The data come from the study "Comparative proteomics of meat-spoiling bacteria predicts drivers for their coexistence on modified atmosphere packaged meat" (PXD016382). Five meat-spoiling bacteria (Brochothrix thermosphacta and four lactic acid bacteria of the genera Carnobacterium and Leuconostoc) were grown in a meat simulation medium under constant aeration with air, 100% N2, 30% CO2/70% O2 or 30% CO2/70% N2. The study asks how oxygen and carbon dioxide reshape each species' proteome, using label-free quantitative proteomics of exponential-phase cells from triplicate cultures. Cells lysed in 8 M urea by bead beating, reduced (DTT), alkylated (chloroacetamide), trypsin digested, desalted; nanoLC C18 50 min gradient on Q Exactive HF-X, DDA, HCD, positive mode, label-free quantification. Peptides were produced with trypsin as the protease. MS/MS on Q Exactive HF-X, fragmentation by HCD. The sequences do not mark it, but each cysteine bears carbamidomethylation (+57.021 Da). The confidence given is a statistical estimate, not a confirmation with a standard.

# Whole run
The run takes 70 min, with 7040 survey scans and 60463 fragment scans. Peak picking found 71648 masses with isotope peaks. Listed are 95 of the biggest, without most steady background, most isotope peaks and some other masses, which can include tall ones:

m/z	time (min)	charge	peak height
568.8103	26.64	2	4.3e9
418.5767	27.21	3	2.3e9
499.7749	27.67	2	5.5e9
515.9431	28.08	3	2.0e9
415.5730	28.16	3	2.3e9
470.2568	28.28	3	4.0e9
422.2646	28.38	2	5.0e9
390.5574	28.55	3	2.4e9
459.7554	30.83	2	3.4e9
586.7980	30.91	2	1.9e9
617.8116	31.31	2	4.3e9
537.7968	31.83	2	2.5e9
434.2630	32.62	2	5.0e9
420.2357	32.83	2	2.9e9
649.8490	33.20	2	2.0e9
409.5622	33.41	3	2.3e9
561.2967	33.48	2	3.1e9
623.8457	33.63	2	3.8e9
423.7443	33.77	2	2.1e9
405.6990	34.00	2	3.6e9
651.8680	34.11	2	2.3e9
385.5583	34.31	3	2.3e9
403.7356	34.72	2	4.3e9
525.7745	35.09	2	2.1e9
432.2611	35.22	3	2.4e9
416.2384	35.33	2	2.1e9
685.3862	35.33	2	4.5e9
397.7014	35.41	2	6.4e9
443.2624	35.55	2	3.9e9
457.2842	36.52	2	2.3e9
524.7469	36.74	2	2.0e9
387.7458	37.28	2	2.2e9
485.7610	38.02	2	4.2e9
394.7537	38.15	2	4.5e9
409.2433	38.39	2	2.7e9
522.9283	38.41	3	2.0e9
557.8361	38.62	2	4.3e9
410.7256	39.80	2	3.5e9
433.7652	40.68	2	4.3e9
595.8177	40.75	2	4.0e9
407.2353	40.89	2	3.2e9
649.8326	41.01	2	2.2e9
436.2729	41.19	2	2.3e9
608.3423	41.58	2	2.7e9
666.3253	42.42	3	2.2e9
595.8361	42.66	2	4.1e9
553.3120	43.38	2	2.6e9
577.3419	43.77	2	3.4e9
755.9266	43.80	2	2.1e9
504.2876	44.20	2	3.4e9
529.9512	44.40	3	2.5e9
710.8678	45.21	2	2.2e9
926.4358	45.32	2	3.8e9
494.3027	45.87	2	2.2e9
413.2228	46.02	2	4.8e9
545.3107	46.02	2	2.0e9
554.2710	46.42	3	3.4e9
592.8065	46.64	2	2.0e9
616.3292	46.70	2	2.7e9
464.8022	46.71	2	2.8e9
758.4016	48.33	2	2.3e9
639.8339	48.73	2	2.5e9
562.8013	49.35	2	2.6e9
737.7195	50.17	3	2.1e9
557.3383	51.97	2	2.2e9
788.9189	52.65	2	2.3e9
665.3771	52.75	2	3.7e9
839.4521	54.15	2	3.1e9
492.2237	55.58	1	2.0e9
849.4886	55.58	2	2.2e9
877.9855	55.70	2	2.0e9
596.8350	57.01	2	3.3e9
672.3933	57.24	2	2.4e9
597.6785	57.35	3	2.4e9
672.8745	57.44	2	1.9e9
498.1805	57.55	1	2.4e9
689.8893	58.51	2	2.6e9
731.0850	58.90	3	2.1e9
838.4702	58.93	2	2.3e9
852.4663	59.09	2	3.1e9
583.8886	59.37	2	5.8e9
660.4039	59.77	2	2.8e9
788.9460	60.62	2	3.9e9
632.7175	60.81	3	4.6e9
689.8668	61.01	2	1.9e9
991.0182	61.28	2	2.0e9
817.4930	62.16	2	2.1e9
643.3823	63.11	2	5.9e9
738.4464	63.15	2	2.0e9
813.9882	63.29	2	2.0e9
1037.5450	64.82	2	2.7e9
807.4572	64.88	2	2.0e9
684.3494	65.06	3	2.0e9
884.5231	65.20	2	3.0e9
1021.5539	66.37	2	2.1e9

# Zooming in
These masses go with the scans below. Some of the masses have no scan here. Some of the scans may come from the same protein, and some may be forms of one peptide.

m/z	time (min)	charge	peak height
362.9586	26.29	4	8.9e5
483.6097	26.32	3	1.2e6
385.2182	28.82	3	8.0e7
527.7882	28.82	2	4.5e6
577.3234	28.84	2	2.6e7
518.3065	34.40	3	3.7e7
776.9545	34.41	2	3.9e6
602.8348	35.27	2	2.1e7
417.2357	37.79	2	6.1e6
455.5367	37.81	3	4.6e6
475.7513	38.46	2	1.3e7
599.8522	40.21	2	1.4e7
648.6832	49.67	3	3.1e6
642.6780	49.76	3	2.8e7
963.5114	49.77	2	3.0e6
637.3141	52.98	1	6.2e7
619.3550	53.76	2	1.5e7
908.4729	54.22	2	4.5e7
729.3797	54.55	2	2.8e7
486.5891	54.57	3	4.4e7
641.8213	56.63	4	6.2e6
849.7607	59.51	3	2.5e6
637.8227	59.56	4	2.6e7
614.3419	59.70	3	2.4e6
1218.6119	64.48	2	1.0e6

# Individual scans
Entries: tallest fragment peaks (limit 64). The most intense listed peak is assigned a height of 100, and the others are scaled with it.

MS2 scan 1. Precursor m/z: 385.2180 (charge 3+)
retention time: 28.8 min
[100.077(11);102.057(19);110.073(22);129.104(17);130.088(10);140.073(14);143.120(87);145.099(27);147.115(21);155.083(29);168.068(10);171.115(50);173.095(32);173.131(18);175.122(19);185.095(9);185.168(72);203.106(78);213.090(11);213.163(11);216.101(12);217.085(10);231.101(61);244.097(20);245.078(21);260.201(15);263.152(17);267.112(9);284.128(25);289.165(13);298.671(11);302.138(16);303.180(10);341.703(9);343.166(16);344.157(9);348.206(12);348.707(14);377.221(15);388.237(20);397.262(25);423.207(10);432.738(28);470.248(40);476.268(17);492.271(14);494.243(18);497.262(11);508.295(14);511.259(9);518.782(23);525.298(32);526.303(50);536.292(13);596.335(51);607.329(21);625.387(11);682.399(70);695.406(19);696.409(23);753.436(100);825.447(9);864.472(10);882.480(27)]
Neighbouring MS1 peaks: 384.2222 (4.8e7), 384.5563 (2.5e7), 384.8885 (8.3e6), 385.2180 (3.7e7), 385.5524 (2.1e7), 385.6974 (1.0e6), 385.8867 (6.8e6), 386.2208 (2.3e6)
Possible peptides:
1. VATEAGVEHIK (99%)
From: UDP-N-acetylmuramoylalanine--D-glutamate ligase (murD, A0A1D2LHU6)
Fragment annotation:
y1	147.115
y2	260.201
y3	397.262
y4	526.303
y6	682.399
y6^2	341.703
y7	753.436
y7^2	377.221
y8	882.480
y9^2	492.271
b2	171.115
y1-H2O	129.104
y1-NH3	130.088
y4-H2O	508.295
y8-H2O	864.472
y8-H2O^2	432.738
y10-H2O^2	518.782
b6-H2O	511.259
a2	143.120
int(ATE-H2O)	284.128
int(ATE)	302.138
int(GVEH)	423.207
Imm-E	102.057
Imm-H	110.073
Likely interfering peptide: IVNEVAHVNR, 3+, precursor 384.22. Ions: y1 175.122, b2 213.163, y2 289.165, y3 388.237, y4 525.298, y5 596.335, y6 695.406

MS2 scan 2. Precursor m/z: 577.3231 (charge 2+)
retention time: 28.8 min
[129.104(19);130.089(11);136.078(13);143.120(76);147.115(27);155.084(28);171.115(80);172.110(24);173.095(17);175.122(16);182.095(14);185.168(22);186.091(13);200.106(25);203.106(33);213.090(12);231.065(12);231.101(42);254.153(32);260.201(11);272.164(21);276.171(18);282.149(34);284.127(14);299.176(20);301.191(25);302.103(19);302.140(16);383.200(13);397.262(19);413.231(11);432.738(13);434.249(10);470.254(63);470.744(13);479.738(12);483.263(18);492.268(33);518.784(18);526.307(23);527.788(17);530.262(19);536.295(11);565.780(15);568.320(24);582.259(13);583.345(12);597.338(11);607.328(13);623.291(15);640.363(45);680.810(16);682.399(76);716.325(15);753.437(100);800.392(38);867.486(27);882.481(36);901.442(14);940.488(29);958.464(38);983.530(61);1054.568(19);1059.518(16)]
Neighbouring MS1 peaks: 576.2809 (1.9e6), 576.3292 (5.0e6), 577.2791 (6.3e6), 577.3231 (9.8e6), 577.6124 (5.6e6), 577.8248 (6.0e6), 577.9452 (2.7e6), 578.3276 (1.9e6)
The same neutral mass as scan 1, in a different charge state and at about the same time. The peaks in common include that scan's y1, y2, y3, y4, y6, y7, y8 and y9^2.
Possible peptides:
1. VATEAGVEHIK (99%)
From: UDP-N-acetylmuramoylalanine--D-glutamate ligase (murD, A0A1D2LHU6)
Fragment annotation:
y1	147.115
y2	260.201
y3	397.262
y4	526.307
y6	682.399
y7	753.437
y8	882.481
y9	983.530
y9^2	492.268
y10	1054.568
y10^2	527.788
b2	171.115
b3	272.164
y1-H2O	129.104
y1-NH3	130.089
y8-H2O^2	432.738
y9-H2O^2	483.263
y10-H2O^2	518.784
b3-H2O	254.153
b4-H2O	383.200
a2	143.120
prec-H2O^2	568.320
int(AT-H2O)	155.084
int(AT)	173.095
int(TE-CO)	203.106
int(TE-H2O)	213.090
int(TE)	231.101
int(ATE-H2O)	284.127
int(ATE)	302.140
Likely interfering peptide: QAVANDATGTCGIGHTR, 3+, precursor 576.95. Ions: y1 175.122, b2 200.106, y2 276.171, b3 299.176, y3 413.231, y4 470.254, y6 640.363, y7 800.392, y8 901.442, y9 958.464, y10 1059.518

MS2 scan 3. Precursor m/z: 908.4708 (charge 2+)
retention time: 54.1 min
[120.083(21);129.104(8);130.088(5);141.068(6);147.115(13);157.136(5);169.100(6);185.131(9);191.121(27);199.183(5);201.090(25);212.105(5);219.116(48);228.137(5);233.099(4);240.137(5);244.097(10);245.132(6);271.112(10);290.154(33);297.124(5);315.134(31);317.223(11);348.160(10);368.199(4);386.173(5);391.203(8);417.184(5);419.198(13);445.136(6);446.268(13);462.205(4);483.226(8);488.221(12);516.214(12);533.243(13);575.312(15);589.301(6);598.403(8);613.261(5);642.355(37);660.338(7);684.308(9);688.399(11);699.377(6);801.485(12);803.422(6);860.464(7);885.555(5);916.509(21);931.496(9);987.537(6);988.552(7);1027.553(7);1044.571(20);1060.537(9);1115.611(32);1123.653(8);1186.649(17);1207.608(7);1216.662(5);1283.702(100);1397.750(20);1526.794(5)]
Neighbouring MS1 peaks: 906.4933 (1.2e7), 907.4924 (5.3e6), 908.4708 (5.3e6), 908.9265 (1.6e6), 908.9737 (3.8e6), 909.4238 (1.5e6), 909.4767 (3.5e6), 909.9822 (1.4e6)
Possible peptides:
1. AFAENPAAQDLLEEGIK (99%)
From: UDP-N-acetylmuramoylalanine--D-glutamate ligase (murD, A0A1D2LHU6)
Fragment annotation:
y1	147.115
y3	317.223
y4	446.268
y5	575.312
y6	688.399
y7	801.485
y8	916.509
y9	1044.571
y10	1115.611
y11	1186.649
y12	1283.702
y12^2	642.355
y13	1397.750
y13^2	699.377
y14	1526.794
b2	219.116
b3	290.154
b4	419.198
b5	533.243
y1-H2O	129.104
y1-NH3	130.088
y9-NH3	1027.553
b5-NH3	516.214
b7-NH3	684.308
a2	191.121
a4	391.203
int(PA)	169.100
int(AE)	201.090
int(NP)	212.105
int(PAA)	240.137
int(EN)	244.097
int(AEN-H2O)	297.124
int(AEN)	315.134
int(FAE)	348.160
int(PAAQ)	368.199
int(AAQD)	386.173
int(FAEN)	462.205
int(PAAQD)	483.226
Imm-F	120.083
Likely interfering peptide: EMSDFFEATVANGAEAK, 2+, precursor 908.92. Ions: y6 589.301, y7 660.338, y9 860.464, y10 931.496, y11 1060.537, y12 1207.608

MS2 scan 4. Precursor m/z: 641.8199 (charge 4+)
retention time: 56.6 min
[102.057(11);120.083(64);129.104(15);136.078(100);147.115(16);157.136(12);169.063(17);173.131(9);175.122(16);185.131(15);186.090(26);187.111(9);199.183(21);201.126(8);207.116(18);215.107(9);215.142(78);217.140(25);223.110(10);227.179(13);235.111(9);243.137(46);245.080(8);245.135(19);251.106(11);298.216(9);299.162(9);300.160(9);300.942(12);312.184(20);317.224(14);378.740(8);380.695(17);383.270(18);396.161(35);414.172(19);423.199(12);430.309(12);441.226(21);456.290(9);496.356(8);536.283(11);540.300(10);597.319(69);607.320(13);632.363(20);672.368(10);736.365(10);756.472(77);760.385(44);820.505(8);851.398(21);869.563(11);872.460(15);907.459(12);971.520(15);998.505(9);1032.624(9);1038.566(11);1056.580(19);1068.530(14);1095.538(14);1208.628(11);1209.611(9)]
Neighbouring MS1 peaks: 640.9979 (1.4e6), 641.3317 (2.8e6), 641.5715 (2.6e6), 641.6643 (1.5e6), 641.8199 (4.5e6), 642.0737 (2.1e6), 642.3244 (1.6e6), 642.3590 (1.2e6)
Possible peptides:
1. LEGQSNETIM(+15.99)HVLSTFYGVEHR as its M+1 isotope (85%)
2. LEGQSNETIMH(+15.99)VLSTFYGVEHR as its M+1 isotope (5%)
The peaks do not settle the modification site.
From: UDP-N-acetylmuramoylalanine--D-glutamate ligase (murD, A0A1D2LHU6)
Fragment annotation for the leading candidate:
y1	175.122
y2	312.184
y3	441.226
y4	540.300
y5	597.319
y5^2	299.162
y6	760.385
y6^2	380.695
y7	907.459
y9	1095.538
y10	1208.628
y18^2	1068.530
b2	243.137
b3	300.160
a2	215.142
int(LS-CO)	173.131
int(GQ)	186.090
int(LS)	201.126
Imm-E	102.057
Imm-F	120.083
Imm-Y	136.078

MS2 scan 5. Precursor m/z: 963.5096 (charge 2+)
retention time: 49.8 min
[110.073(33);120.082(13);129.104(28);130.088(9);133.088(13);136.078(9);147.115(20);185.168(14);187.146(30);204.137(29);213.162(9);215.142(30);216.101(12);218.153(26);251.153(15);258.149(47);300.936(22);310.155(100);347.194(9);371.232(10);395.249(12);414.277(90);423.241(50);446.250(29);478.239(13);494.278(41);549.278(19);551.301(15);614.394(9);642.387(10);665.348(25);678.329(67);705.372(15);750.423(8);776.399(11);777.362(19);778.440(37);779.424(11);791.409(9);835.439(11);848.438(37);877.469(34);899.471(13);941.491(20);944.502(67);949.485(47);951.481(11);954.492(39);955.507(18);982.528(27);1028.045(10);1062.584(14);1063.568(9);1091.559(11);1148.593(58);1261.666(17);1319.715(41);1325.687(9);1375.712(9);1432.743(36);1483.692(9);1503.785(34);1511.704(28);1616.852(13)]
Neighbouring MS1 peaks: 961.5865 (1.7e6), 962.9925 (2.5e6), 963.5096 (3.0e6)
Possible peptides:
1. TAHLAGNIGFPAAGVAMEAK (99%)
From: UDP-N-acetylmuramoylalanine--D-glutamate ligase (murD, A0A1D2LHU6)
Fragment annotation:
y1	147.115
y2	218.153
y3	347.194
y4	478.239
y5	549.278
y7	705.372
y8	776.399
y10	944.502
y11	1091.559
y12	1148.593
y13	1261.666
y14	1375.712
y15	1432.743
y16	1503.785
y17	1616.852
y18^2	877.469
b3	310.155
b4	423.241
b5	494.278
b6	551.301
b7	665.348
b8	778.440
b10	982.528
y1-H2O	129.104
y1-NH3	130.088
int(HL)	251.153
Imm-H	110.073
Imm-F	120.082

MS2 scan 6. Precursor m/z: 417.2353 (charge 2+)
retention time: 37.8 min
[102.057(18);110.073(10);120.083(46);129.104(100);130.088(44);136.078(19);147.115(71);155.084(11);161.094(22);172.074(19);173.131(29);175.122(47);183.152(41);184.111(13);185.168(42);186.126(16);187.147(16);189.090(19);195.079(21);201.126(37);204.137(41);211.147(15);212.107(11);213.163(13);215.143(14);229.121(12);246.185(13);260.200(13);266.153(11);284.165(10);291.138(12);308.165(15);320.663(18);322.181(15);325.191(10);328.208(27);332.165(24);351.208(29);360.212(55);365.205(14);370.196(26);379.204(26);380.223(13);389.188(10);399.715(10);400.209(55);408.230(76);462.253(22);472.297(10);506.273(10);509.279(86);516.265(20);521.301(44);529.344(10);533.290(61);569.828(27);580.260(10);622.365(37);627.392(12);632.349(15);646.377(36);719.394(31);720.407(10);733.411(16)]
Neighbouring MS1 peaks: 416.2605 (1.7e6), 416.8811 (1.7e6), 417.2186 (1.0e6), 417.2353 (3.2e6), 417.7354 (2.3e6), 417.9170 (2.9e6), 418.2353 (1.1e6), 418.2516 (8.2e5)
Possible peptides:
1. NPLNTFK (90%)
From: Cellobiose phosphorylase (MX635_02795, A0AAW8R793, Carnobacterium divergens)
Fragment annotation:
y1	147.115
y4	509.279
y5	622.365
y6^2	360.212
b2	212.107
b3	325.191
y1-H2O	129.104
y1-NH3	130.088
y6-H2O^2	351.208
b2-NH3	195.079
b3-NH3	308.165
a2	184.111
prec-H2O^2	408.230
Imm-F	120.083

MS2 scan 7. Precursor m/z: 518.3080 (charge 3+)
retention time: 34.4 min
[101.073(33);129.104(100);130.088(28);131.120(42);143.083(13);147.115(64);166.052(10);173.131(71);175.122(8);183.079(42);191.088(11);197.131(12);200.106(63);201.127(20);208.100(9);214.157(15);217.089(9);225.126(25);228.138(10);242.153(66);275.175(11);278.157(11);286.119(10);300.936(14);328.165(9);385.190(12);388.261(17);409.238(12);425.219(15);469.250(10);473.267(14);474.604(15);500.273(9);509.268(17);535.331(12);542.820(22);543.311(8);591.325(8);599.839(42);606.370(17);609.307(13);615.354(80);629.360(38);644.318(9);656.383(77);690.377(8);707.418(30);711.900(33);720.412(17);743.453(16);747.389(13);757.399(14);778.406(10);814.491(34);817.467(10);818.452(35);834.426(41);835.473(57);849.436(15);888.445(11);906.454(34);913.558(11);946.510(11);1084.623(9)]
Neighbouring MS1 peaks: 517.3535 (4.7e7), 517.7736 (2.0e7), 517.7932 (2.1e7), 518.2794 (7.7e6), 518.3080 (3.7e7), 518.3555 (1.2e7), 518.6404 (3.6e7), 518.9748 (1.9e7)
Possible peptides:
1. IQINGNVAKPSANVK (99%)
From: RQC P-site tRNA stabilizing factor (hslR, A0A1D2L6X0)
Fragment annotation:
y1	147.115
y6	615.354
y7	743.453
y8	814.491
y9	913.558
y11	1084.623
y11^2	542.820
y12^2	599.839
y13^2	656.383
y14^2	720.412
b2	242.153
y1-H2O	129.104
y1-NH3	130.088
y12-NH3^2	591.325
y14-NH3^2	711.900
b2-NH3	225.126
a2	214.157
int(NGN)	286.119
int(NGNV)	385.190
int(PSANV)	469.250
Imm-Q	101.073

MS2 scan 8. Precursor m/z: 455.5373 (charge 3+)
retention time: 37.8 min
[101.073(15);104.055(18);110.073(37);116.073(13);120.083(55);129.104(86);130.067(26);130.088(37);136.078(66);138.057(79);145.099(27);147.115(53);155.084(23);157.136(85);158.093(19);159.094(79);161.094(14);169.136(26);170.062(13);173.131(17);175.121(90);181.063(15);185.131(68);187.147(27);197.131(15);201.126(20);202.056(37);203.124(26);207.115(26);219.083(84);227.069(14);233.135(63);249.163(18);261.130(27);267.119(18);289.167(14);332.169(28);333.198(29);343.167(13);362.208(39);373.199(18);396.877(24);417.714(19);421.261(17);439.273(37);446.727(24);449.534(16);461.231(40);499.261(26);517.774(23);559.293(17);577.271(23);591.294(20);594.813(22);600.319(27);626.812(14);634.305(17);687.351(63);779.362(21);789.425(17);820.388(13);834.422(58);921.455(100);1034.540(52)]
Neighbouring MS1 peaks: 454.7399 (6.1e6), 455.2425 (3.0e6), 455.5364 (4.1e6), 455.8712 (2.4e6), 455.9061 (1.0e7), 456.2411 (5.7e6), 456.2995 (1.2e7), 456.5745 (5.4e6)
Possible peptides:
1. QDDWDKDEWK (90%)
From: Uncharacterized protein (BTBSAS_140019, A0A2X0RZ62)
Fragment annotation:
y1	147.115
y2	333.198
y4	577.271
y6	820.388
y1-NH3	130.088
y5-H2O	687.351
b2-NH3	227.069
a1	101.073
prec-H2O^3	449.534
Imm-W	159.094

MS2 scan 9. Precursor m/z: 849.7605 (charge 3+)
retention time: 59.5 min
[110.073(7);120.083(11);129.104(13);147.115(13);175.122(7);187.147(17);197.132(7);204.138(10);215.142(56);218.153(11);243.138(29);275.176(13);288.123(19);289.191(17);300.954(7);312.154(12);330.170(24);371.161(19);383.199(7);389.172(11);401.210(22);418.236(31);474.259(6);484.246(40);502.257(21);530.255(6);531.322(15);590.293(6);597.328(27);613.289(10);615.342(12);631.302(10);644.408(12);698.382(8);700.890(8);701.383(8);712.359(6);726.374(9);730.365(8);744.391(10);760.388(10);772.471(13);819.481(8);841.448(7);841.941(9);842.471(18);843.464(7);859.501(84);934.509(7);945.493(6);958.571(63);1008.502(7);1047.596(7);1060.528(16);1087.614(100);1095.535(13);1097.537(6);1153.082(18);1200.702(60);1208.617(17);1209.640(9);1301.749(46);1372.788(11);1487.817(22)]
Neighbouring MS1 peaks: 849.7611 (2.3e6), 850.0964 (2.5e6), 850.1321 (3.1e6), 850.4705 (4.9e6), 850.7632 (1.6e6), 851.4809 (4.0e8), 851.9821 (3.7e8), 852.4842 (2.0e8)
Possible peptides:
1. LEGQSNETIMHVLSTFYGVEHR (90%)
From: UDP-N-acetylmuramoylalanine--D-glutamate ligase (murD, A0A1D2LHU6)
Fragment annotation:
y1	175.122
y5	597.328
y6	760.388
y8	1008.502
y9	1095.535
y10	1208.617
y18^2	1060.528
y20^2	1153.082
b2	243.138
a2	215.142
Imm-H	110.073
Imm-F	120.083

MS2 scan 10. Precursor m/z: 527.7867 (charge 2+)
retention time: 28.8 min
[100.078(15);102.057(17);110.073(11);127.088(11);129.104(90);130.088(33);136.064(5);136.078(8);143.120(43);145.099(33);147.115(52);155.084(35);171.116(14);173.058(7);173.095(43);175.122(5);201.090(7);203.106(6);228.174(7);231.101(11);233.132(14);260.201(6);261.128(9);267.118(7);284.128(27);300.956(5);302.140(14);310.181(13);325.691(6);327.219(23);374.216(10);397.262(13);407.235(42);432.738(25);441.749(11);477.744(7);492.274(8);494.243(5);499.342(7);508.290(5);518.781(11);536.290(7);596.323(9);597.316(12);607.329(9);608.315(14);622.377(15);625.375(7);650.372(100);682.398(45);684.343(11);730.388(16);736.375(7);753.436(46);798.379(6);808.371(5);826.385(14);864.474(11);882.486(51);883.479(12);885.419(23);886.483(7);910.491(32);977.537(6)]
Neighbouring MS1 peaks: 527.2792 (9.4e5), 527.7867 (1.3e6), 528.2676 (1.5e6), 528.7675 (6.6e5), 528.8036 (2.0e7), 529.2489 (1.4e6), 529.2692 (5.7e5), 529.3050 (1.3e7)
Compared with scan 2, the neutral mass is about 99.07 Da lighter. The two peak together, so the shorter may have broken off the longer in the ion source. The peaks in common include that scan's y1, y2, y3, y6, y7 and y8. Moved by the same mass: scan 2's b3 to 173.095 (b2 here).
Possible peptides:
1. ATEAGVEHIK (99%)
From: UDP-N-acetylmuramoylalanine--D-glutamate ligase (murD, A0A1D2LHU6)
Fragment annotation:
y1	147.115
y2	260.201
y3	397.262
y5	625.375
y6	682.398
y7	753.436
y8	882.486
b2	173.095
b3	302.140
y1-H2O	129.104
y1-NH3	130.088
y4-H2O	508.290
y8-H2O	864.474
y8-H2O^2	432.738
b2-H2O	155.084
b3-H2O	284.128
a2	145.099
prec-H2O^2	518.781
Imm-E	102.057
Imm-H	110.073

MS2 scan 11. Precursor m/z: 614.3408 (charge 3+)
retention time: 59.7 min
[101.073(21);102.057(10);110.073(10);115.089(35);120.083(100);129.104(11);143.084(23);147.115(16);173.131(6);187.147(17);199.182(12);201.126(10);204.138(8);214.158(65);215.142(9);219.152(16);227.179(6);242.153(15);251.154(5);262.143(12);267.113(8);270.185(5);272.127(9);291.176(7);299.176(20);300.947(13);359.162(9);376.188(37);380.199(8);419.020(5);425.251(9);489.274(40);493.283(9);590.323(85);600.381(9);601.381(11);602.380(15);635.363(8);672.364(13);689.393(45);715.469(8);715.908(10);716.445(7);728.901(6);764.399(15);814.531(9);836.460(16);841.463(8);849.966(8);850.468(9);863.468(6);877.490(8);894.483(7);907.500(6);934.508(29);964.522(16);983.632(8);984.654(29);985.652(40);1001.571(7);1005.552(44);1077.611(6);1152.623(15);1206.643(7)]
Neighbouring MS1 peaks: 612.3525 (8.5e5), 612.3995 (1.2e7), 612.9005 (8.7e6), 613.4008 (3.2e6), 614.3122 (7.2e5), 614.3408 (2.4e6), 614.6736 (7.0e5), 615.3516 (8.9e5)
Possible peptides:
1. AAELLHELGAFVTINDK (99%)
From: UDP-N-acetylmuramoylalanine--D-glutamate ligase (murD, A0A1D2LHU6)
Fragment annotation:
y1	147.115
y2	262.143
y3	376.188
y4	489.274
y5	590.323
y6	689.393
y7	836.460
y8	907.500
y9	964.522
y10	1077.611
y11	1206.643
y12^2	672.364
y13^2	728.901
y15^2	849.966
b2	143.084
b3	272.127
b6	635.363
b7	764.399
b8	877.490
b9	934.508
b10	1005.552
b11	1152.623
y1-H2O	129.104
y3-NH3	359.162
y15-NH3^2	841.463
a2	115.089
int(VT-CO)	173.131
int(TI-CO)	187.147
int(LL-CO)	199.182
int(VT)	201.126
int(TI)	215.142
int(LL)	227.179
int(LGA)	242.153
int(LH)	251.154
int(HE)	267.113
int(LHE)	380.199
int(ELLH)	493.283
Imm-E	102.057
Imm-H	110.073
Imm-F	120.083
y15^2+i	850.468

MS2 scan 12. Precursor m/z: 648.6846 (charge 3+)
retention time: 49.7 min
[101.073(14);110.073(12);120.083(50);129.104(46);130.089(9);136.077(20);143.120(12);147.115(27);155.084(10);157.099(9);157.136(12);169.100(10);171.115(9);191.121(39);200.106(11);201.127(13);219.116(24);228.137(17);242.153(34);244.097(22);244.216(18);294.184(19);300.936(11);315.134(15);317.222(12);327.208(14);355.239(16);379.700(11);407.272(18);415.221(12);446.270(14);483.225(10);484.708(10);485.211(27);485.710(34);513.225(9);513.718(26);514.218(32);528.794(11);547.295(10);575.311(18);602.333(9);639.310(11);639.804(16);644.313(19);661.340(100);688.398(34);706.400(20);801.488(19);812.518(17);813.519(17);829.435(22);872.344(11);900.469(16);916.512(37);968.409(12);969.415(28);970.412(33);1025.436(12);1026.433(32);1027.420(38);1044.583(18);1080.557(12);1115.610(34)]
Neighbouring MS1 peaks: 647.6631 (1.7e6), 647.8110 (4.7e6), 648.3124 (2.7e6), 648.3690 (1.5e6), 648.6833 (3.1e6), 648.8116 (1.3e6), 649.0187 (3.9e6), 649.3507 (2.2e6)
Compared with scan 3, this peptide measures about 128.10 Da heavier. Recurring here: that scan's y1, y3, y4, y5, y6, y7, y8 and y10. Shifted by that mass: scan 3's b4 to 547.295 (b5 here), b5 to 661.340 (b6 here).
Possible peptides:
1. KAFAENPAAQDLLEEGIK (99%)
From: UDP-N-acetylmuramoylalanine--D-glutamate ligase (murD, A0A1D2LHU6)
Fragment annotation:
y1	147.115
y3	317.222
y4	446.270
y5	575.311
y6	688.398
y7	801.488
y8	916.512
y10	1115.610
b5	547.295
b6	661.340
b7^2	379.700
b8	829.435
b8^2	415.221
b9	900.469
y1-H2O	129.104
y1-NH3	130.089
b6-NH3	644.313
int(AEN)	315.134
int(PAAQD)	483.225
Imm-Q	101.073
Imm-F	120.083

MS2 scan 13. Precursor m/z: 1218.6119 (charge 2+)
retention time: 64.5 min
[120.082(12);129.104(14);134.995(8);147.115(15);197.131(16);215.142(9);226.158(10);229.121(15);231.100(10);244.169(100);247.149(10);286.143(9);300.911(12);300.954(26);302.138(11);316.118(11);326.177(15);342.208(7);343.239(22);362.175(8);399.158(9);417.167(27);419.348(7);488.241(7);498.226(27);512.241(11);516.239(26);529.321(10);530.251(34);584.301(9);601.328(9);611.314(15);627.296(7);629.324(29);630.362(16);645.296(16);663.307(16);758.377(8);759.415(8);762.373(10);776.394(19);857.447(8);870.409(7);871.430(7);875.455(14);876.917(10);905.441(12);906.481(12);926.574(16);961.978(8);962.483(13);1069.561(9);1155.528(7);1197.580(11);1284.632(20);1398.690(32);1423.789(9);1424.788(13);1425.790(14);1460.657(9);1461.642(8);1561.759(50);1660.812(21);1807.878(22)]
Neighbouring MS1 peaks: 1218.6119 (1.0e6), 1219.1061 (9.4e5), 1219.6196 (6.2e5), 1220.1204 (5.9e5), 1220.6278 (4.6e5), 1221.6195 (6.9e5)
Possible peptides:
1. ITEADVFVYNSQYFETWVPK (99%)
From: Zinc ABC transporter substrate-binding protein (CNY62_05500, A0A1D2LNC8)
Fragment annotation:
y1	147.115
y2	244.169
y3	343.239
y4	529.321
y5	630.362
y6	759.415
y7	906.481
y8	1069.561
y10	1284.632
y11	1398.690
y12	1561.759
y13	1660.812
y14	1807.878
b2	215.142
b5	530.251
b6	629.324
b7	776.394
b8	875.455
y1-H2O	129.104
y2-H2O	226.158
b2-H2O	197.131
b3-H2O	326.177
b5-H2O	512.241
b6-H2O	611.314
b7-H2O	758.377
b8-H2O	857.447
a6	601.328
int(TE)	231.100
int(VF)	247.149
int(ADV)	286.143
int(TEA)	302.138
int(EAD)	316.118
int(DVF)	362.175
int(TEAD)	417.167
Imm-F	120.082

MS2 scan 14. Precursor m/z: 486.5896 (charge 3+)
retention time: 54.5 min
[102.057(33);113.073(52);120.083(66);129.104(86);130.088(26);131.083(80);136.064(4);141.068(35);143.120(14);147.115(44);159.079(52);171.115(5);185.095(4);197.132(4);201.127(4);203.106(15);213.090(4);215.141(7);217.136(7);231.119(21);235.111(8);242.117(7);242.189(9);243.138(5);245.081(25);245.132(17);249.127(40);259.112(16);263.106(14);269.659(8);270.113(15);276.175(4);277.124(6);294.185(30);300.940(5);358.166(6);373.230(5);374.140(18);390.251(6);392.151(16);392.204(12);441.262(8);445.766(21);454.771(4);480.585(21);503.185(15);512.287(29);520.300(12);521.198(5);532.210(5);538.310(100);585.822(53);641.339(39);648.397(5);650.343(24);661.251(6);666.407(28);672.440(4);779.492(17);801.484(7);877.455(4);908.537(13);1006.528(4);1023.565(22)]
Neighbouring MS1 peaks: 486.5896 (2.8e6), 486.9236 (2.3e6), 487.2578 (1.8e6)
Possible peptides:
1. GTEFDELKPFFK (99%)
From: UDP-N-acetylmuramoylalanine--D-glutamate ligase (murD, A0A1D2LHU6)
Fragment annotation:
y1	147.115
y2	294.185
y4	538.310
y4^2	269.659
y5	666.407
y6	779.492
y6^2	390.251
y7	908.537
y7^2	454.771
y8	1023.565
y8^2	512.287
y9^2	585.822
y10^2	650.343
b2	159.079
y1-H2O	129.104
y1-NH3	130.088
y2-H2O	276.175
y4-H2O	520.300
y7-H2O^2	445.766
y10-H2O^2	641.339
b2-H2O	141.068
b3-H2O	270.113
b5-H2O	532.210
b6-H2O	661.251
a2	131.083
prec-H2O^3	480.585
int(EL-CO)	215.141
int(PF-CO)	217.136
int(FD-CO)	235.111
int(LK)	242.189
int(EL)	243.138
int(DE)	245.081
int(PF)	245.132
int(EF-CO)	249.127
int(EF-H2O)	259.112
int(FD)	263.106
int(EF)	277.124
int(DEL)	358.166
int(KPF)	373.230
int(EFD-H2O)	374.140
int(EFD)	392.151
int(PFF)	392.204
int(EFDE)	521.198
Imm-E	102.057
Imm-F	120.083

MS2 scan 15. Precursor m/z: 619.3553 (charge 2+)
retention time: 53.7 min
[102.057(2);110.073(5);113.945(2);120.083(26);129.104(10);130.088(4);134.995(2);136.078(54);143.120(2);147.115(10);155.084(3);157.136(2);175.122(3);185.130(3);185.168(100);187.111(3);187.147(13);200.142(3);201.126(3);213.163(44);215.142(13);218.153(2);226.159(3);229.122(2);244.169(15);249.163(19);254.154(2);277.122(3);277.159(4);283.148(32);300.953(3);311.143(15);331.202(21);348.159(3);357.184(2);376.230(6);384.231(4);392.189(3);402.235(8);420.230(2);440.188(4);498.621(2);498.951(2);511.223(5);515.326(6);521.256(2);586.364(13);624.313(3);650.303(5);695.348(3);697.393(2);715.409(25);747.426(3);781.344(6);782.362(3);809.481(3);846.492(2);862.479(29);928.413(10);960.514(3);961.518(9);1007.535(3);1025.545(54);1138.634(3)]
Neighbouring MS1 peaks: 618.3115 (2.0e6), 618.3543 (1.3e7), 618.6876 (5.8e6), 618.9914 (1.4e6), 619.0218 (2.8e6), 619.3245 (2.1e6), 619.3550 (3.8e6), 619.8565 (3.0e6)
Possible peptides:
1. VIYFEALASPK (99%)
From: Zinc ABC transporter substrate-binding protein (CNY62_05500, A0A1D2LNC8)
Fragment annotation:
y1	147.115
y2	244.169
y3	331.202
y5	515.326
y6	586.364
y7	715.409
y8	862.479
y9	1025.545
y10	1138.634
b2	213.163
b3	376.230
y1-H2O	129.104
y1-NH3	130.088
y2-H2O	226.159
y4-H2O	384.231
y5-H2O^2	249.163
y7-H2O	697.393
y9-H2O	1007.535
a2	185.168
int(AL-CO)	157.136
int(AL)	185.130
int(FE)	277.122
int(IY)	277.159
int(FEA)	348.159
int(YFE)	440.188
int(YFEA)	511.223
Imm-E	102.057
Imm-F	120.083
Imm-Y	136.078
Likely interfering peptide: FYFMEMNTR, 2+, precursor 619.78. Ions: y1 175.122, b2 311.143, y4 521.256, y5 650.303, y6 781.344, y7 928.413

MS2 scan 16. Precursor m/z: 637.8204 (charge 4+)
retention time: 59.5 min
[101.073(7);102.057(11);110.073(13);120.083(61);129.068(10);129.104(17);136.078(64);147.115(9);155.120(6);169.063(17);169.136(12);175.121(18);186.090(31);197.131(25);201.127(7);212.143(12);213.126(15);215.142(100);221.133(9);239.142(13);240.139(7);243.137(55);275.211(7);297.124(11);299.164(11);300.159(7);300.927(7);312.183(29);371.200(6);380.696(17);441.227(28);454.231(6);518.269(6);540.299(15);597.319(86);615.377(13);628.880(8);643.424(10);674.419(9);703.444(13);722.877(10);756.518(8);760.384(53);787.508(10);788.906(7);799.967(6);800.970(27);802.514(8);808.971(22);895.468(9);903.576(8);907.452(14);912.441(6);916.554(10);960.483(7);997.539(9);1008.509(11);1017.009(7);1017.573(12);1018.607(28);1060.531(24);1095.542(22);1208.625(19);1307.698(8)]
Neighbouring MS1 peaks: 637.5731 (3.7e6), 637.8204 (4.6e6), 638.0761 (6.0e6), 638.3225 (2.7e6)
Possible peptides:
1. LEGQSNETIMHVLSTFYGVEHR as its M+1 isotope (85%)
2. LEGQ(+0.98)SNETIMHVLSTFYGVEHR (10%)
Either deamidation, or the instrument picked a heavier isotope.
From: UDP-N-acetylmuramoylalanine--D-glutamate ligase (murD, A0A1D2LHU6)
Fragment annotation for the leading candidate:
y1	175.121
y2	312.183
y3	441.227
y4	540.299
y5	597.319
y5^2	299.164
y6	760.384
y6^2	380.696
y7	907.452
y7^2	454.231
y8	1008.509
y9	1095.542
y10	1208.625
y11	1307.698
y12^2	722.877
y15^2	895.468
y17^2	1017.009
y18^2	1060.531
b2	243.137
b3	300.159
a2	215.142
int(GQ)	186.090
int(LS)	201.127
Imm-Q	101.073
Imm-E	102.057
Imm-H	110.073
Imm-F	120.083
Imm-Y	136.078

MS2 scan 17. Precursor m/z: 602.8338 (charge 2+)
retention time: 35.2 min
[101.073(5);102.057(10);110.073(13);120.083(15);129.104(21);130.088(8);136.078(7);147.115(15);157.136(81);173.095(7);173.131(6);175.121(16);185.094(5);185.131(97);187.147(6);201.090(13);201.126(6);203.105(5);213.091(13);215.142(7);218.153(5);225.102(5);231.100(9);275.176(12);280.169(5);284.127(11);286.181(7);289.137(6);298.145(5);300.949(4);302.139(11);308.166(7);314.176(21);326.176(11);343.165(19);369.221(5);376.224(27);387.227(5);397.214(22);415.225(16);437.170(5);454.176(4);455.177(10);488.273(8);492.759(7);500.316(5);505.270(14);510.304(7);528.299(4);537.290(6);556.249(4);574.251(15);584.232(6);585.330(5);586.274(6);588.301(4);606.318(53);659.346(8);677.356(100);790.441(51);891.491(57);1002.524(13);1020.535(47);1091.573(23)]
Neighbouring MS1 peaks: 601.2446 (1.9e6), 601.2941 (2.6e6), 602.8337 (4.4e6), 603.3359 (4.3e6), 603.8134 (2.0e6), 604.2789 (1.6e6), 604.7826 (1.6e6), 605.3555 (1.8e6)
Possible peptides:
1. LAETLATETGAK (99%)
From: Zinc ABC transporter substrate-binding protein (CNY62_05500, A0A1D2LNC8)
Fragment annotation:
y1	147.115
y2	218.153
y3	275.176
y4	376.224
y5	505.270
y6	606.318
y7	677.356
y8	790.441
y9	891.491
y10	1020.535
y11	1091.573
b2	185.131
b3	314.176
b4	415.225
y1-H2O	129.104
y1-NH3	130.088
y2-NH3	201.126
y7-H2O	659.346
y10-H2O	1002.524
y11-H2O^2	537.290
b4-H2O	397.214
b5-H2O	510.304
a2	157.136
a3	286.181
a4	387.227
int(AT)	173.095
int(TL-CO)	187.147
int(AE)	201.090
int(ET-CO)	203.105
int(ET-H2O)	213.091
int(TL)	215.142
int(ET)	231.100
int(AET-H2O)	284.127
int(AET)	302.139
Imm-E	102.057

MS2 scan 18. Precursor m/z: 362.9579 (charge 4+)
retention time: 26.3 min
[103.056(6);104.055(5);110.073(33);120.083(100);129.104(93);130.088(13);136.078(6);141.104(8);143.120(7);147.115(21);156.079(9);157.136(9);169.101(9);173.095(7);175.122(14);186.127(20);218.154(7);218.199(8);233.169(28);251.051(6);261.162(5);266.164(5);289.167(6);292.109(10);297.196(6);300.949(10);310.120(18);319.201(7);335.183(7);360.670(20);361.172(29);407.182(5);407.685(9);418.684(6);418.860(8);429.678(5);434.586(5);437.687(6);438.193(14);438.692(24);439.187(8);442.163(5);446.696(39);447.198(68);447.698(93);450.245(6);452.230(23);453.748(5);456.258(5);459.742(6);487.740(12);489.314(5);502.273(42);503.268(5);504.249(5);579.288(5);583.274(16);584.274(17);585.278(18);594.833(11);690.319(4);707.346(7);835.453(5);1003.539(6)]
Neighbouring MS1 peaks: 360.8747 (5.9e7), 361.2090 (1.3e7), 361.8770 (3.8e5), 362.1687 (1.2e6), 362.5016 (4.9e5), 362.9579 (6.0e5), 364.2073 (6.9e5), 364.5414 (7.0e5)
Possible peptides:
1. FIGKPAKQEMTAK (99%)
From: Potassium-transporting ATPase potassium-binding subunit (kdpA, A0A2X0S3T1)
Fragment annotation:
y1	147.115
y2	218.154
y3	319.201
y4	450.245
y5	579.288
y6	707.346
y7	835.453
y8^2	453.748
y9	1003.539
y9^2	502.273
y9^3	335.183
y11^2	594.833
y12^3	434.586
b2	261.162
y1-H2O	129.104
y1-NH3	130.088
y6-NH3	690.319
a2	233.169
int(KPA)	297.196
Imm-M	104.055
Imm-F	120.083

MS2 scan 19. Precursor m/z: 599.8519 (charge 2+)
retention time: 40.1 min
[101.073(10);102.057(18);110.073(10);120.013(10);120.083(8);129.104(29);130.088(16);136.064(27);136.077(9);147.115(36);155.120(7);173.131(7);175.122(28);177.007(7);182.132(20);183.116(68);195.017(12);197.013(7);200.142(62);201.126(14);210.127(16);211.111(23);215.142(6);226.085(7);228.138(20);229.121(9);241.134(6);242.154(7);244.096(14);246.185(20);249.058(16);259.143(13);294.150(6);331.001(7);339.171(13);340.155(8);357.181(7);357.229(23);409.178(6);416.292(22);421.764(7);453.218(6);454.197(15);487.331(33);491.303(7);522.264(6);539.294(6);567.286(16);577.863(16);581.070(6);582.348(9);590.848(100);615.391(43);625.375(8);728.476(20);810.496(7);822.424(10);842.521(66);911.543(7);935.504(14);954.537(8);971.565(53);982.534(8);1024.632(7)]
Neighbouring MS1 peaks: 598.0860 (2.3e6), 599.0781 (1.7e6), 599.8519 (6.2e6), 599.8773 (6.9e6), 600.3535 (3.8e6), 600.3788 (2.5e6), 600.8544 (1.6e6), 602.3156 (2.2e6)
Possible peptides:
1. QVENIQAGLVK (99%)
From: Zinc ABC transporter substrate-binding protein (CNY62_05500, A0A1D2LNC8)
Fragment annotation:
y1	147.115
y2	246.185
y4	416.292
y5	487.331
y6	615.391
y7	728.476
y8	842.521
y8^2	421.764
y9	971.565
b2	228.138
b3	357.181
y1-H2O	129.104
y1-NH3	130.088
y9-NH3	954.537
b2-H2O	210.127
b2-NH3	211.111
b3-H2O	339.171
b3-NH3	340.155
b4-H2O	453.218
b4-NH3	454.197
b5-NH3	567.286
b8-H2O	822.424
b9-H2O	935.504
a1	101.073
a2	200.142
prec-H2O^2	590.848
int(VE-CO)	201.126
int(EN-H2O)	226.085
int(VE)	229.121
int(IQ)	242.154
int(EN)	244.096
Imm-E	102.057

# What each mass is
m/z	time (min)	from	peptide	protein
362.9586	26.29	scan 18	FIGKPAKQEMTAK	kdpA
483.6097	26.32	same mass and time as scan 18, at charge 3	FIGKPAKQEMTAK	kdpA
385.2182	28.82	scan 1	VATEAGVEHIK	murD
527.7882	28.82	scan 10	ATEAGVEHIK	murD
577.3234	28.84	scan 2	VATEAGVEHIK	murD
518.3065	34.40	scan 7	IQINGNVAKPSANVK	hslR
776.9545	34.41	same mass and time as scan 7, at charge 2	IQINGNVAKPSANVK	hslR
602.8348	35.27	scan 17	LAETLATETGAK	Zinc ABC transporter substrate-binding protein (A0A1D2LNC8)
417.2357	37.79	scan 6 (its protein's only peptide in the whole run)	NPLNTFK	Cellobiose phosphorylase (A0AAW8R793) (rests on one peptide)
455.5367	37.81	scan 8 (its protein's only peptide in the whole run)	QDDWDKDEWK	Uncharacterized protein (A0A2X0RZ62) (rests on one peptide)
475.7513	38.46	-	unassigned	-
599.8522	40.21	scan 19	QVENIQAGLVK	Zinc ABC transporter substrate-binding protein (A0A1D2LNC8)
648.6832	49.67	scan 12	KAFAENPAAQDLLEEGIK	murD
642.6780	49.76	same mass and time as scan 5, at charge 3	TAHLAGNIGFPAAGVAMEAK	murD
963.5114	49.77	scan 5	TAHLAGNIGFPAAGVAMEAK	murD
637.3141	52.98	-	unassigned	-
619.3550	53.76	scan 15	VIYFEALASPK	Zinc ABC transporter substrate-binding protein (A0A1D2LNC8)
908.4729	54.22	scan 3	AFAENPAAQDLLEEGIK	murD
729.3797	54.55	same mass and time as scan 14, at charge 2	GTEFDELKPFFK	murD
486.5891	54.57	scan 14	GTEFDELKPFFK	murD
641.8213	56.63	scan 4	LEGQSNETIM(+15.99)HVLSTFYGVEHR as its M+1 isotope (site uncertain)	murD
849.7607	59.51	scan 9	LEGQSNETIMHVLSTFYGVEHR	murD
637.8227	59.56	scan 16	LEGQSNETIMHVLSTFYGVEHR as its M+1 isotope	murD
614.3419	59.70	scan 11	AAELLHELGAFVTINDK	murD
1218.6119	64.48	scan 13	ITEADVFVYNSQYFETWVPK	Zinc ABC transporter substrate-binding protein (A0A1D2LNC8)

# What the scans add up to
- Scans 1, 2, 3, 4, 5, 9, 10, 11, 12, 14 and 16: 8 peptides of UDP-N-acetylmuramoylalanine--D-glutamate ligase (murD, A0A1D2LHU6). These scans cover residues 24-58, 140-159, 293-314, 359-370 and 388-398 of its 450 residues.
- Scans 13, 15, 17 and 19: 4 peptides of Zinc ABC transporter substrate-binding protein (CNY62_05500, A0A1D2LNC8). These scans cover residues 82-101, 172-182 and 270-292 of its 329 residues.